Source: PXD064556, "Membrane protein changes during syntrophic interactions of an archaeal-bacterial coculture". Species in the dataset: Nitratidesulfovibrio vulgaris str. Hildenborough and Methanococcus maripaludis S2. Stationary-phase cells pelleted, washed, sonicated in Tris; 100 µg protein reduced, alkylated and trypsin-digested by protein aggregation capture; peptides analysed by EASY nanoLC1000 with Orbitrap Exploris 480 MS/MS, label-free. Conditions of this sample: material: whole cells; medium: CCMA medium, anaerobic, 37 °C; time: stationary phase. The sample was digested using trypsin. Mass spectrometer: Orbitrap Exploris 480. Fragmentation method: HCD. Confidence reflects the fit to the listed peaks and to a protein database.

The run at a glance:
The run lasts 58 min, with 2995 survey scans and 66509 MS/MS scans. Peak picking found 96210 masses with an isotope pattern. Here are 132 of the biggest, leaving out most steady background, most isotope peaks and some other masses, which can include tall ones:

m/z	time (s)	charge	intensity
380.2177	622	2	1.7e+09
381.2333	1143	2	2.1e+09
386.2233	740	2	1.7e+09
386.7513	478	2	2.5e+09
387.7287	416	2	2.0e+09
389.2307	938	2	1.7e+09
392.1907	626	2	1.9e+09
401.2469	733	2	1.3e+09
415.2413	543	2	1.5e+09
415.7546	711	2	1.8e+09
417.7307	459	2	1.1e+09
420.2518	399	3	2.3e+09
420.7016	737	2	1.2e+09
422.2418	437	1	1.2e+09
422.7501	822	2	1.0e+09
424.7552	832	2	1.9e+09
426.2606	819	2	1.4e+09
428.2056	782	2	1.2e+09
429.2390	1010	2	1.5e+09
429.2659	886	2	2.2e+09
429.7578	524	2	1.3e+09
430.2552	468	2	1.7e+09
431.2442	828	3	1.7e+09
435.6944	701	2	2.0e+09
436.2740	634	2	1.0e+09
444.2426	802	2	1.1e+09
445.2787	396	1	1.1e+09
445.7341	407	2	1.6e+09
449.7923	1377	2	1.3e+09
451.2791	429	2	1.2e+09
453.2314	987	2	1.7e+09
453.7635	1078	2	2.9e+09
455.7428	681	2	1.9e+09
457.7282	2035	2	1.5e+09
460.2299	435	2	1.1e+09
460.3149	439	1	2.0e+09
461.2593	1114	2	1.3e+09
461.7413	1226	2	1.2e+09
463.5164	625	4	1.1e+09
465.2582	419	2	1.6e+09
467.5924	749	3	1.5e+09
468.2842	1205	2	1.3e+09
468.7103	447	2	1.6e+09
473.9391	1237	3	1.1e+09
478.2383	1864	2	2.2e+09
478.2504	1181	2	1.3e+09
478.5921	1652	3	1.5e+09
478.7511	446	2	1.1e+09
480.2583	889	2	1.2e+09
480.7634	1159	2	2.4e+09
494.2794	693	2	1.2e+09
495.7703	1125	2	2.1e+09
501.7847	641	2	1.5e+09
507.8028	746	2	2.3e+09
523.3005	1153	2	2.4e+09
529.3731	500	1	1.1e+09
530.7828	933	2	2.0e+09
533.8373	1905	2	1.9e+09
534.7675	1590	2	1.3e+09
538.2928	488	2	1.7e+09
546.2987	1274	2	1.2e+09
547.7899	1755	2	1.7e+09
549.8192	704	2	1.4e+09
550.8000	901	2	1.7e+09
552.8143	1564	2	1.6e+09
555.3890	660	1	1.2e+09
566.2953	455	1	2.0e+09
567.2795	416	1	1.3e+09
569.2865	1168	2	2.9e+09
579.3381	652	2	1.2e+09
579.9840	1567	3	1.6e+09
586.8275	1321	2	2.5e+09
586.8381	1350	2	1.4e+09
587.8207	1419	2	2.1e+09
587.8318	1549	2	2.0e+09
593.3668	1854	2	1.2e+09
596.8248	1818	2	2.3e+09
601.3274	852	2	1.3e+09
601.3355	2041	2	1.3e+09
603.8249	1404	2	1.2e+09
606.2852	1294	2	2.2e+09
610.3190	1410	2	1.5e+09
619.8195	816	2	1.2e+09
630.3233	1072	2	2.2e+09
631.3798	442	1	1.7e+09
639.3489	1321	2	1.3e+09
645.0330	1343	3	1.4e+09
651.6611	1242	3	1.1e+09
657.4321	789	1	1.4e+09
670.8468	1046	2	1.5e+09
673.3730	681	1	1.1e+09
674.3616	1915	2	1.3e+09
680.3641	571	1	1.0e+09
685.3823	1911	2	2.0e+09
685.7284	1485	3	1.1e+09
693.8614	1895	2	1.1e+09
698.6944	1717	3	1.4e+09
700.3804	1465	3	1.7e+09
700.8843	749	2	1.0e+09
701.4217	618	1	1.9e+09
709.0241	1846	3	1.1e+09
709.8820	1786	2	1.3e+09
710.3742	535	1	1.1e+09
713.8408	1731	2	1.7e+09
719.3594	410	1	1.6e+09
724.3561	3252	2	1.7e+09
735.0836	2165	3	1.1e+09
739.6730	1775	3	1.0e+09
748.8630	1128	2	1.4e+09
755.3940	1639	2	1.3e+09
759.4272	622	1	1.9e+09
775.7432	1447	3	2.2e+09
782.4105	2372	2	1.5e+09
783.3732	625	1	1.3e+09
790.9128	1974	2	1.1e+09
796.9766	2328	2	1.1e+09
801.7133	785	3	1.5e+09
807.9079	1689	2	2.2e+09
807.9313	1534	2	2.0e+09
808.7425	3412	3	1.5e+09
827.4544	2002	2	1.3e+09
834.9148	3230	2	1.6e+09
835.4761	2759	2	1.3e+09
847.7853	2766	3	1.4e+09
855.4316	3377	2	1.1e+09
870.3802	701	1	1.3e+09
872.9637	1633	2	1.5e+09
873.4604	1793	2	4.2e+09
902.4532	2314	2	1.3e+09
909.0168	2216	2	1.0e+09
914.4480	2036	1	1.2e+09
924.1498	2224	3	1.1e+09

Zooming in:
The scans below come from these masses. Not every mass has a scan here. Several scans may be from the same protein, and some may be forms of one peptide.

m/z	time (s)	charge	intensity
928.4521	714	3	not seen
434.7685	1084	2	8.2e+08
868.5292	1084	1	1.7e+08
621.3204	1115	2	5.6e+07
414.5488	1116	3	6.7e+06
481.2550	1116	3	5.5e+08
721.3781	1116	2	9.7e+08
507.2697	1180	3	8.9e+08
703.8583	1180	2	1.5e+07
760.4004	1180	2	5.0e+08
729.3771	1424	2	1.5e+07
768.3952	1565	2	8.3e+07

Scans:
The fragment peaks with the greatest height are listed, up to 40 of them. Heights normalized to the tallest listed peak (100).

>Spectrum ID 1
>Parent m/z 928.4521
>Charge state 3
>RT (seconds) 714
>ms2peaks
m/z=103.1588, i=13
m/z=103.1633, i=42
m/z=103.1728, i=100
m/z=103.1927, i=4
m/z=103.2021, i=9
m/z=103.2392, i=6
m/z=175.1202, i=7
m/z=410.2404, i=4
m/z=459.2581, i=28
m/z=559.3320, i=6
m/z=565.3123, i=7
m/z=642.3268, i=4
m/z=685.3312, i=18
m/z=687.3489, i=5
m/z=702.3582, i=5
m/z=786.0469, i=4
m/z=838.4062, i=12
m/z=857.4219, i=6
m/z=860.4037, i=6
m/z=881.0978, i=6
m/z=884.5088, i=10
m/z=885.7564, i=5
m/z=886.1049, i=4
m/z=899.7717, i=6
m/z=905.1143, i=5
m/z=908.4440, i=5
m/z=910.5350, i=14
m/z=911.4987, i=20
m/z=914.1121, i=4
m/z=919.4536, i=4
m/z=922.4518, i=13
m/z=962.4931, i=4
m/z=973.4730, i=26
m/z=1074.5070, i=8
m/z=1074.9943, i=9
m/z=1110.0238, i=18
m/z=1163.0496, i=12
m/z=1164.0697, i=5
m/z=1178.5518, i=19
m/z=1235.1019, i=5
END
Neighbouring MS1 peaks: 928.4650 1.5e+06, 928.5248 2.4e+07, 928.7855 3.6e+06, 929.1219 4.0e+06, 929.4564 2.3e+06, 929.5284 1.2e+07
Assigned peaks: {"y5": 459.26, "y19²⁺": 973.47, "y21²⁺": 1074.51, "y22²⁺": 1110.02, "y23²⁺": 1178.55, "y24²⁺": 1235.10, "y26³⁺": 881.10, "b6": 565.31, "b9": 838.41, "b13²⁺": 687.35, "b23²⁺": 1163.05, "b5-H2O": 410.24, "precursor-H2O³⁺": 922.45}
Possible peptides:
#1 AAATLHASDIRHESTTGPQSEAAPGTGK with a sodium ion in place of a proton (+21.982 Da) (unlocalised), tentative

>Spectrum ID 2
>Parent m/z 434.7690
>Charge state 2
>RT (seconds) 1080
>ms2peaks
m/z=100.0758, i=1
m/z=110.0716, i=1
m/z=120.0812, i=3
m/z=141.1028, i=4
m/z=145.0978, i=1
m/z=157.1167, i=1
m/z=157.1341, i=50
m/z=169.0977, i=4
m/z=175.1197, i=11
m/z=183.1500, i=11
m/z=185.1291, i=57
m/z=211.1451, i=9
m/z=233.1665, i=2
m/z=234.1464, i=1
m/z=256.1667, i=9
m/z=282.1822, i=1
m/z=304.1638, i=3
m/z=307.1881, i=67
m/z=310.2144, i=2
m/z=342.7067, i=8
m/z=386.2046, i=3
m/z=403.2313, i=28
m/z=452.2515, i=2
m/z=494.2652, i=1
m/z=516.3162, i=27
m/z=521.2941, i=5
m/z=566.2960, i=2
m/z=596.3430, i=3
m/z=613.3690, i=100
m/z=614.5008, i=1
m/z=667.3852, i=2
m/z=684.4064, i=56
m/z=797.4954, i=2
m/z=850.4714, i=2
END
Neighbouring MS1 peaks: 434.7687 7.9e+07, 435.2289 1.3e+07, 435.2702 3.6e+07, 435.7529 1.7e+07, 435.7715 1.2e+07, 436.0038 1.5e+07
Assigned peaks: {"y1": 175.12, "y2": 304.16, "y3": 403.23, "y4": 516.32, "y5": 613.37, "y5²⁺": 307.19, "y6": 684.41, "y6²⁺": 342.71, "y7": 797.50, "b2": 185.13, "b3": 256.17, "y3-NH3": 386.20, "y5-NH3": 596.34, "y6-NH3": 667.39, "a2": 157.13, "int(AP-CO)": 141.10, "int(AP)": 169.10, "int(PI-CO)": 183.15, "int(PI)": 211.15, "int(LAP)": 282.18, "int(PIV)": 310.21}
Possible peptides:
#1 ALAPIVER, confident

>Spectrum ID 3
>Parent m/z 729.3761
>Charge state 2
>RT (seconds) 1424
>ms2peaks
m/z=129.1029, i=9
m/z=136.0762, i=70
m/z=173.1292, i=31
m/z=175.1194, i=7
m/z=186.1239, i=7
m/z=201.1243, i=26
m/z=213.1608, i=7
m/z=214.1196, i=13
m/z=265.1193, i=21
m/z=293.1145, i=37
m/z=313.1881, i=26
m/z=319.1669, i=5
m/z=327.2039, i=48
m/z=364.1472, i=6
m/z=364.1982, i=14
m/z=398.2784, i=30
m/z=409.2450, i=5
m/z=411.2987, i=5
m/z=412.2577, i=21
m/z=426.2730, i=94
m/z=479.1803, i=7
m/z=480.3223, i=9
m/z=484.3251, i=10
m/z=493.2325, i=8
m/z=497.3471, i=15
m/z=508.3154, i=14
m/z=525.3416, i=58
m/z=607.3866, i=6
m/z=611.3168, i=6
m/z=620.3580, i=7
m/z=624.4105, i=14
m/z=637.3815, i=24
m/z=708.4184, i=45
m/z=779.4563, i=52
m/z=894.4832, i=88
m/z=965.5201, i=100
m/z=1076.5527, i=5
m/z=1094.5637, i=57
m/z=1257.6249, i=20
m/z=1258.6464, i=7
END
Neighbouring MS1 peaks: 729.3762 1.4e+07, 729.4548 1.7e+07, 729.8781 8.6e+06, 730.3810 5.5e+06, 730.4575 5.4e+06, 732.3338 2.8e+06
Assigned peaks: {"y1": 175.12, "y4": 484.33, "y5": 637.38, "y6": 708.42, "y7": 779.46, "y8": 894.48, "y9": 965.52, "y10": 1094.56, "y11": 1257.62, "b2": 201.12, "b4": 493.23, "y5-NH3": 620.36, "y10-H2O": 1076.55, "a2": 173.13, "int(IV)": 213.16, "int(YE-CO)": 265.12, "int(YE)": 293.11, "int(H(ox)PI)": 364.20, "int(YEAD)": 479.18, "imm Y": 136.08}
Possible peptides:
#1 SLYEADAAH(ox)PIVR, leaning

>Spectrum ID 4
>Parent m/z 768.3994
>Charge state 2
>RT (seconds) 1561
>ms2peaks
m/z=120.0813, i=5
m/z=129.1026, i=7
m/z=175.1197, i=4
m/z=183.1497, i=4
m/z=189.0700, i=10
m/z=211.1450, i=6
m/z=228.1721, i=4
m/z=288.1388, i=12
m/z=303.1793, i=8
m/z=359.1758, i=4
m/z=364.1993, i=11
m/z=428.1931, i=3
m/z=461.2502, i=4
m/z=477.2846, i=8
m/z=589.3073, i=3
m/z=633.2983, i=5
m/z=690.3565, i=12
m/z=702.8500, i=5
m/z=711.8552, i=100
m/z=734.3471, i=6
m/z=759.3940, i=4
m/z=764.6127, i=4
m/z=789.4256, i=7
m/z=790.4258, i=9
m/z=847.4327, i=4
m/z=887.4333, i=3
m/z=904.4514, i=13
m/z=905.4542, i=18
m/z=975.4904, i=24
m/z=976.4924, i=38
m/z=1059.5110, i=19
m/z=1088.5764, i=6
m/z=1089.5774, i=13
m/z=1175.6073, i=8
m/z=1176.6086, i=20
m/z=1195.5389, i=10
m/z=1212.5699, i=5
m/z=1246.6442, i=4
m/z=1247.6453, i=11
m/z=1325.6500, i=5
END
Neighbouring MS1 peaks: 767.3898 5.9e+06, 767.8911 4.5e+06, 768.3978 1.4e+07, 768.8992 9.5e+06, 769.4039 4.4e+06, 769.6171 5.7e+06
Assigned peaks: {"y1": 175.12, "y3": 303.18, "y7": 633.30, "y8": 734.35, "y9": 847.43, "y11": 1059.51, "y12": 1212.57, "y13": 1325.65, "y14²⁺": 711.86, "b2": 211.15, "b4": 477.28, "y12-NH3": 1195.54, "y14-H2O²⁺": 702.85, "a2": 183.15, "precursor-H2O²⁺": 759.39, "int(PLH(ox))": 364.20, "int(PLH(ox)P)": 461.25}
Possible peptides:
#1 IPLH(ox)PDLTSAGDAGR, fairly confident

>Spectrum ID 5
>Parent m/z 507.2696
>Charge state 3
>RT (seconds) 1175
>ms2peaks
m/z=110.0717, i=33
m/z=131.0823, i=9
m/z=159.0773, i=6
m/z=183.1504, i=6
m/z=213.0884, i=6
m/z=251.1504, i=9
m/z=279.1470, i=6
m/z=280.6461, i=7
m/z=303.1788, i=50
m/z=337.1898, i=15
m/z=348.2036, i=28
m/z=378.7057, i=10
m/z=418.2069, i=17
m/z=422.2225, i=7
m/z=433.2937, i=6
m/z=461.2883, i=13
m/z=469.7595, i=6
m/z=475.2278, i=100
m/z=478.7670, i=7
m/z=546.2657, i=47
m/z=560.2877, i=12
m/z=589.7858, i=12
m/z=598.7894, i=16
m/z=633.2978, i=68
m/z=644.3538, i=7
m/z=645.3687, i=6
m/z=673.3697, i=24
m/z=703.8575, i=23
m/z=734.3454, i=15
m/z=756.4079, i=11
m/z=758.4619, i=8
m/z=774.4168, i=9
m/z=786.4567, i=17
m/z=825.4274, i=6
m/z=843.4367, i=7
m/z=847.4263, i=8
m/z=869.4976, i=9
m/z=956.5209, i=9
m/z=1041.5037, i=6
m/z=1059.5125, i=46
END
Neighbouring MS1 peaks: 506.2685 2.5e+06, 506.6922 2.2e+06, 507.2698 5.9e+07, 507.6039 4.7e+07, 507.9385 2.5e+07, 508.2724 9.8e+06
Against scan 4, the neutral mass is about 16.00 Da lighter. Shared peaks include that scan's y3, y7, y8, y9 and y11. Shifted by that mass, divided by the ion's charge: that scan's b4 to 461.29, y14²⁺ to 703.86.
Assigned peaks: {"y3": 303.18, "y4": 418.21, "y5": 475.23, "y6": 546.27, "y7": 633.30, "y8": 734.35, "y9": 847.43, "y11": 1059.51, "y12²⁺": 598.79, "y14²⁺": 703.86, "b4": 461.29, "b6": 673.37, "b6²⁺": 337.19, "b7": 786.46, "y11-H2O": 1041.50, "y12-H2O²⁺": 589.79, "b8-H2O": 869.50, "b9-H2O": 956.52, "b9-H2O²⁺": 478.77, "a2": 183.15, "a4": 433.29, "a7": 758.46, "int(SA-CO)": 131.08, "int(SA)": 159.08, "int(PD)": 213.09, "int(LH)": 251.15, "int(PLH)": 348.20, "int(PLHPD)": 560.29, "imm H": 110.07}
Possible peptides:
#1 IPLHPDLTSAGDAGR, confident

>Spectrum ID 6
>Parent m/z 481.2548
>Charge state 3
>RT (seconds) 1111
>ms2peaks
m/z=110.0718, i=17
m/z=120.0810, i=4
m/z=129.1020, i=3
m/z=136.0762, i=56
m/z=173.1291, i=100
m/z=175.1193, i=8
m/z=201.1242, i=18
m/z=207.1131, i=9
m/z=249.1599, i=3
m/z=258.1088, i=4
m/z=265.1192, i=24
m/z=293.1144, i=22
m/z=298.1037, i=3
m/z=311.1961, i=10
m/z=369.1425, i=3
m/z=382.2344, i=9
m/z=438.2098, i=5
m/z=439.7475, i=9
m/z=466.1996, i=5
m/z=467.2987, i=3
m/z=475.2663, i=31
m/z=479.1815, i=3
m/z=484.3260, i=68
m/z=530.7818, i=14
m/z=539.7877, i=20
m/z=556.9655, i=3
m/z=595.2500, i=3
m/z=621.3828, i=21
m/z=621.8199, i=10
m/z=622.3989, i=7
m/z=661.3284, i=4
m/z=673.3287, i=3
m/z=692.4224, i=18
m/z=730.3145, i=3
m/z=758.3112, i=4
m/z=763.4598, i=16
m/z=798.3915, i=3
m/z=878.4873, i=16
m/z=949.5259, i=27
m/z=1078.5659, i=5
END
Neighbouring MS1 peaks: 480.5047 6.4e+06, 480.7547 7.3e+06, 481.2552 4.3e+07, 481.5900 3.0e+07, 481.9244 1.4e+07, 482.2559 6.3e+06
Assigned peaks: {"y1": 175.12, "y4": 484.33, "y5": 621.38, "y5²⁺": 311.20, "y6": 692.42, "y7": 763.46, "y7²⁺": 382.23, "y8": 878.49, "y8²⁺": 439.75, "y9": 949.53, "y9²⁺": 475.27, "y10": 1078.57, "y10²⁺": 539.79, "b2": 201.12, "y4-NH3": 467.30, "y10-H2O²⁺": 530.78, "a2": 173.13, "int(ADA)": 258.11, "int(YE-CO)": 265.12, "int(YE)": 293.11, "int(YEAD)": 479.18, "imm H": 110.07, "imm Y": 136.08}
Possible peptides:
#1 SLYEADAAHPIVR, confident

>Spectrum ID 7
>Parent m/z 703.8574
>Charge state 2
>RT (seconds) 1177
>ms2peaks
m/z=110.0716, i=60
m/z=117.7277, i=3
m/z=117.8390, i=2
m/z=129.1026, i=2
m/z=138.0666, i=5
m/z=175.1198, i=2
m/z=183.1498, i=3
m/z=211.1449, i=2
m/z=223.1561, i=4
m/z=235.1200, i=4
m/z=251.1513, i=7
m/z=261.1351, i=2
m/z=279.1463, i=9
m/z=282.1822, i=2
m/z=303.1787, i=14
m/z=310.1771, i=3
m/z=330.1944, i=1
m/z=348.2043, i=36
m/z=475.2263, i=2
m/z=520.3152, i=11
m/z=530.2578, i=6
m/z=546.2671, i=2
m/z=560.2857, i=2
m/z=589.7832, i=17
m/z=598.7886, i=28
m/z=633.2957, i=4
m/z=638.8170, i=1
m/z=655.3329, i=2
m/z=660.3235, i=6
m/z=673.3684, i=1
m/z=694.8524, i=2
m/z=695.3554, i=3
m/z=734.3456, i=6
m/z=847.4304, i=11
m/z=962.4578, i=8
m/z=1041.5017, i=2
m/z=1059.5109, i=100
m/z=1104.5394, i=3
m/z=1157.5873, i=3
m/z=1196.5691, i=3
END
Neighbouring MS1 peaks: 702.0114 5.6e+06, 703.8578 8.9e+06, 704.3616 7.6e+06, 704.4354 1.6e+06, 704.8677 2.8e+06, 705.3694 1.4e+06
Relative to scan 5, this peptide measures about 113.09 Da lighter. The two peak together, so the shorter may have broken off the longer in the ion source. Recurring here: scan 5's y3, y5, y6, y7, y8, y9, y11 and y12²⁺. Shifted by that mass: that scan's b4 to 348.20 (b3 here), b6 to 560.29 (b5 here), b7 to 673.37 (b6 here).
Assigned peaks: {"y1": 175.12, "y3": 303.18, "y5": 475.23, "y6": 546.27, "y7": 633.30, "y8": 734.35, "y9": 847.43, "y10": 962.46, "y11": 1059.51, "y11²⁺": 530.26, "y12": 1196.57, "y12²⁺": 598.79, "y13²⁺": 655.33, "b2": 211.14, "b3": 348.20, "b5": 560.29, "b6": 673.37, "b11": 1104.54, "y11-H2O": 1041.50, "y12-H2O²⁺": 589.78, "b3-H2O": 330.19, "a2": 183.15, "precursor-H2O²⁺": 694.85, "int(LH-CO)": 223.16, "int(HP)": 235.12, "int(LH)": 251.15, "imm H": 110.07, "precursor-H2O²⁺ 13C": 695.36}
Possible peptides:
#1 PLHPDLTSAGDAGR, confident

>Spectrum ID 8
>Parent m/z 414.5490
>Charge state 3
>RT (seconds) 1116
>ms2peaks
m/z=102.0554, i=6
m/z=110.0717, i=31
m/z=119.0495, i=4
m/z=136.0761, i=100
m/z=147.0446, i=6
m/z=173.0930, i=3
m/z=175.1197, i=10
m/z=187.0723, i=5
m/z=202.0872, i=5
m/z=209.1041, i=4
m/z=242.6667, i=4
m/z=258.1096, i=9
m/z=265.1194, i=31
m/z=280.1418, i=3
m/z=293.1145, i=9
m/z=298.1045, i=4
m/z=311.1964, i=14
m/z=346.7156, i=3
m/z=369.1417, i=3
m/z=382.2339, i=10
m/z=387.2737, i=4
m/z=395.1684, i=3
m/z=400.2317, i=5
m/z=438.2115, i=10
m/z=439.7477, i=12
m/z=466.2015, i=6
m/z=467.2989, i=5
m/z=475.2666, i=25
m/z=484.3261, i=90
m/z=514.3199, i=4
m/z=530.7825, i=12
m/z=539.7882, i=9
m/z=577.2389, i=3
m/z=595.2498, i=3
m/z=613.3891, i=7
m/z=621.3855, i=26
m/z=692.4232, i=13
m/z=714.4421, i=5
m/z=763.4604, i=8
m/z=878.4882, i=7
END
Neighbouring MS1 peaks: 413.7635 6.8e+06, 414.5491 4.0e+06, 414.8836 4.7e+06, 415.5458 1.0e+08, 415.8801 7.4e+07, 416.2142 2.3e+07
Relative to scan 6, the neutral mass is about 200.12 Da lighter. The two peak together, so the shorter may have broken off the longer in the ion source. Recurring here: scan 6's y5²⁺, y6, y7, y7²⁺, y8, y8²⁺, y9²⁺ and y10²⁺.
Assigned peaks: {"y1": 175.12, "y3": 387.27, "y4": 484.33, "y4²⁺": 242.67, "y5": 621.39, "y5²⁺": 311.20, "y6": 692.42, "y6²⁺": 346.72, "y7": 763.46, "y7²⁺": 382.23, "y8": 878.49, "y8²⁺": 439.75, "y9²⁺": 475.27, "y10²⁺": 539.79, "b2": 293.11, "y4-NH3": 467.30, "y10-H2O²⁺": 530.78, "a2": 265.12, "int(AD)": 187.07, "int(AH)": 209.10, "int(ADA)": 258.11, "int(AAH)": 280.14, "int(DAAH)": 395.17, "imm E": 102.06, "imm H": 110.07, "imm Y": 136.08}
Possible peptides:
#1 YEADAAHPIVR, confident

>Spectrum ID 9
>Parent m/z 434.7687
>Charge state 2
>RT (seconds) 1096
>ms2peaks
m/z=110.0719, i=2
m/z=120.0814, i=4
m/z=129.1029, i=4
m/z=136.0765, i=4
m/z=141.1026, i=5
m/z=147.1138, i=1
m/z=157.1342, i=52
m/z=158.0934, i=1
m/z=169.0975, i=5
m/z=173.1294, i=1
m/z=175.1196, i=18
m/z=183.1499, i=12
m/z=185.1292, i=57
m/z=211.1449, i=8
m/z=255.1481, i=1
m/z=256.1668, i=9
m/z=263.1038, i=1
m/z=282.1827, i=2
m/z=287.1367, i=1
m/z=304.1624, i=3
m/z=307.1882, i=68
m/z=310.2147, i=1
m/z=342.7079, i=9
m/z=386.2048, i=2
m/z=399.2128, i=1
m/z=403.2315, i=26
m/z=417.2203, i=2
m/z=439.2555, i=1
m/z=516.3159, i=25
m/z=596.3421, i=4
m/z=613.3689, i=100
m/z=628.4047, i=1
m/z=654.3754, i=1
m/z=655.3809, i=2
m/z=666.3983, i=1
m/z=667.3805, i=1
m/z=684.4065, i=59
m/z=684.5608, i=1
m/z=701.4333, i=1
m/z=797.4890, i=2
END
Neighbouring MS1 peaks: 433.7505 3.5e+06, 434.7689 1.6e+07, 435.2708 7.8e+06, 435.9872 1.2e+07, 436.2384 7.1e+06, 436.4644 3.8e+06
Same precursor as scan 2 and at about the same time. Shared peaks include scan 2's y2, y3, y4, y5, y5²⁺, y6, y6²⁺ and y7.
Assigned peaks: {"y1": 175.12, "y2": 304.16, "y3": 403.23, "y4": 516.32, "y5": 613.37, "y5²⁺": 307.19, "y6": 684.41, "y6²⁺": 342.71, "y7": 797.49, "b2": 185.13, "b3": 256.17, "y1-NH3": 158.09, "y2-NH3": 287.14, "y3-NH3": 386.20, "y5-NH3": 596.34, "y6-H2O": 666.40, "y6-NH3": 667.38, "a2": 157.13, "int(AP-CO)": 141.10, "int(AP)": 169.10, "int(PI-CO)": 183.15, "int(PI)": 211.14, "int(LAP)": 282.18, "int(PIV)": 310.21, "int(PIVE)": 439.26}
Possible peptides:
#1 ALAPIVER, confident

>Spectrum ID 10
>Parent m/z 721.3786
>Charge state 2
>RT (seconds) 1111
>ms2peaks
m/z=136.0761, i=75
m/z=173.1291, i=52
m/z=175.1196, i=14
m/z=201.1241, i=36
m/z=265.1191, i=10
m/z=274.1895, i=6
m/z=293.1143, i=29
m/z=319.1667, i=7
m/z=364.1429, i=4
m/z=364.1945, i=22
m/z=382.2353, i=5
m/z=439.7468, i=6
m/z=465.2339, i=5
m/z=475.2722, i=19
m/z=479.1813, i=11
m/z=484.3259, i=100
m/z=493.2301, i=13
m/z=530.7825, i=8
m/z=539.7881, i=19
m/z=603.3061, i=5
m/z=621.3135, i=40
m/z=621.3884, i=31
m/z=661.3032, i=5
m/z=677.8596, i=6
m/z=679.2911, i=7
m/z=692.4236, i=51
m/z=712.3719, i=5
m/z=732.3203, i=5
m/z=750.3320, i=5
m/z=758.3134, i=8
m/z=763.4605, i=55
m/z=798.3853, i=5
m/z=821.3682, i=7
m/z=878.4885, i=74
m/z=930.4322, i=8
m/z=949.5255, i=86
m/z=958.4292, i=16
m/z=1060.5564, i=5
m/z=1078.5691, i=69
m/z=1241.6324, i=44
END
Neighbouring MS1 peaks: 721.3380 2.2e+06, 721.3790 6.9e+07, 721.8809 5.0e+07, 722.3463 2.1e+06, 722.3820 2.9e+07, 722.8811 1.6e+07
Same neutral mass as scan 6, in a different charge state and at about the same time. The peaks in common include scan 6's y6, y7, y7²⁺, y8, y8²⁺, y9, y10 and y10²⁺.
Assigned peaks: {"y1": 175.12, "y2": 274.19, "y4": 484.33, "y5": 621.39, "y6": 692.42, "y7": 763.46, "y7²⁺": 382.24, "y8": 878.49, "y8²⁺": 439.75, "y9": 949.53, "y10": 1078.57, "y10²⁺": 539.79, "y11": 1241.63, "y11²⁺": 621.31, "y12²⁺": 677.86, "b2": 201.12, "b4": 493.23, "b6": 679.29, "b7": 750.33, "b8": 821.37, "b9": 958.43, "y10-H2O": 1060.56, "y10-H2O²⁺": 530.78, "b7-H2O": 732.32, "a2": 173.13, "a4": 465.23, "a9": 930.43, "precursor-H2O²⁺": 712.37, "int(YE-CO)": 265.12, "int(YE)": 293.11, "int(YEAD)": 479.18, "imm Y": 136.08}
Possible peptides:
#1 SLYEADAAHPIVR, confident

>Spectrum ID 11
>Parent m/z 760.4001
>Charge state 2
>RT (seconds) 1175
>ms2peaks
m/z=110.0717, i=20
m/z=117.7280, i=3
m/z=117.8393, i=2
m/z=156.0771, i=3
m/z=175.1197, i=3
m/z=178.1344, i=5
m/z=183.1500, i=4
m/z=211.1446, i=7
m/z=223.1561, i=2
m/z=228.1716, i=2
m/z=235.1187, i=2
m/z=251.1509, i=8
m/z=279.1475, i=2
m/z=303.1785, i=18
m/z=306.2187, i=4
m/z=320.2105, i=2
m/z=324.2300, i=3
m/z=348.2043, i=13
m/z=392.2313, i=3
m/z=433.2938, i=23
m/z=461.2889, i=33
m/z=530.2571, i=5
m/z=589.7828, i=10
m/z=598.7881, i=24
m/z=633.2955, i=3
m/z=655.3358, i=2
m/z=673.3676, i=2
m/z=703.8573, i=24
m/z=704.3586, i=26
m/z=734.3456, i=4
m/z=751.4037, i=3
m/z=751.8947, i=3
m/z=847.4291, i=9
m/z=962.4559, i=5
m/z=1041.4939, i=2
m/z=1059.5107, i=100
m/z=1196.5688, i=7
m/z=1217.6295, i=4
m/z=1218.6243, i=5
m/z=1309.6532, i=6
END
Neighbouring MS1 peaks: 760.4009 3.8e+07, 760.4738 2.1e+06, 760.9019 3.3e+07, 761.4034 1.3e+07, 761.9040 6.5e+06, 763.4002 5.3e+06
Same neutral mass as scan 5, in a different charge state and at about the same time. The peaks in common include scan 5's b6, y3, y7, y8, y9, y11, y12²⁺ and y14²⁺.
Assigned peaks: {"y1": 175.12, "y3": 303.18, "y7": 633.30, "y8": 734.35, "y9": 847.43, "y10": 962.46, "y11": 1059.51, "y11²⁺": 530.26, "y12": 1196.57, "y12²⁺": 598.79, "y13": 1309.65, "y13²⁺": 655.34, "y14²⁺": 703.86, "b2": 211.14, "b3": 324.23, "b4": 461.29, "b6": 673.37, "b12": 1217.63, "y11-H2O": 1041.49, "y12-H2O²⁺": 589.78, "b3-H2O": 306.22, "a2": 183.15, "a4": 433.29, "int(LH-CO)": 223.16, "int(HP)": 235.12, "int(LH)": 251.15, "int(PLH)": 348.20, "imm H": 110.07, "y14²⁺ 13C": 704.36, "b12 13C": 1218.62}
Possible peptides:
#1 IPLHPDLTSAGDAGR, confident

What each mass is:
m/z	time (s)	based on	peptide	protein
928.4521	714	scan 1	AAATLHASDIRHESTTGPQSEAAPGTGK + a sodium ion in place of a proton (+21.982 Da) (site open) (only a guess)	Iron-sulfur cluster carrier protein (Q72A88), if the peptide is right
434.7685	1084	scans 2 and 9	ALAPIVER	Iron-sulfur cluster carrier protein (Q72A88)
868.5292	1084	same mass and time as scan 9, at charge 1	ALAPIVER	Iron-sulfur cluster carrier protein (Q72A88)
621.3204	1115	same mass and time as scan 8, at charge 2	YEADAAHPIVR	Iron-sulfur cluster carrier protein (Q72A88)
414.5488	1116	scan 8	YEADAAHPIVR	Iron-sulfur cluster carrier protein (Q72A88)
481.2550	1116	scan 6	SLYEADAAHPIVR	Iron-sulfur cluster carrier protein (Q72A88)
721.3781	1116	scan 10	SLYEADAAHPIVR	Iron-sulfur cluster carrier protein (Q72A88)
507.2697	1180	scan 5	IPLHPDLTSAGDAGR	Iron-sulfur cluster carrier protein (Q72A88)
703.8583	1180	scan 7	PLHPDLTSAGDAGR	Iron-sulfur cluster carrier protein (Q72A88)
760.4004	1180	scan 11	IPLHPDLTSAGDAGR	Iron-sulfur cluster carrier protein (Q72A88)
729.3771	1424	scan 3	SLYEADAAH(ox)PIVR (uncertain)	Iron-sulfur cluster carrier protein (Q72A88), if the peptide is right
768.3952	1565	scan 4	IPLH(ox)PDLTSAGDAGR	Iron-sulfur cluster carrier protein (Q72A88)

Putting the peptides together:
- Scans 2, 4, 5, 6, 7, 8, 9, 10 and 11: 5 peptides of Iron-sulfur cluster carrier protein (DVU_2109, Q72A88, Nitratidesulfovibrio vulgaris). These scans cover residues 283-318 of its 487 residues. Scans 1 and 3 may belong here too.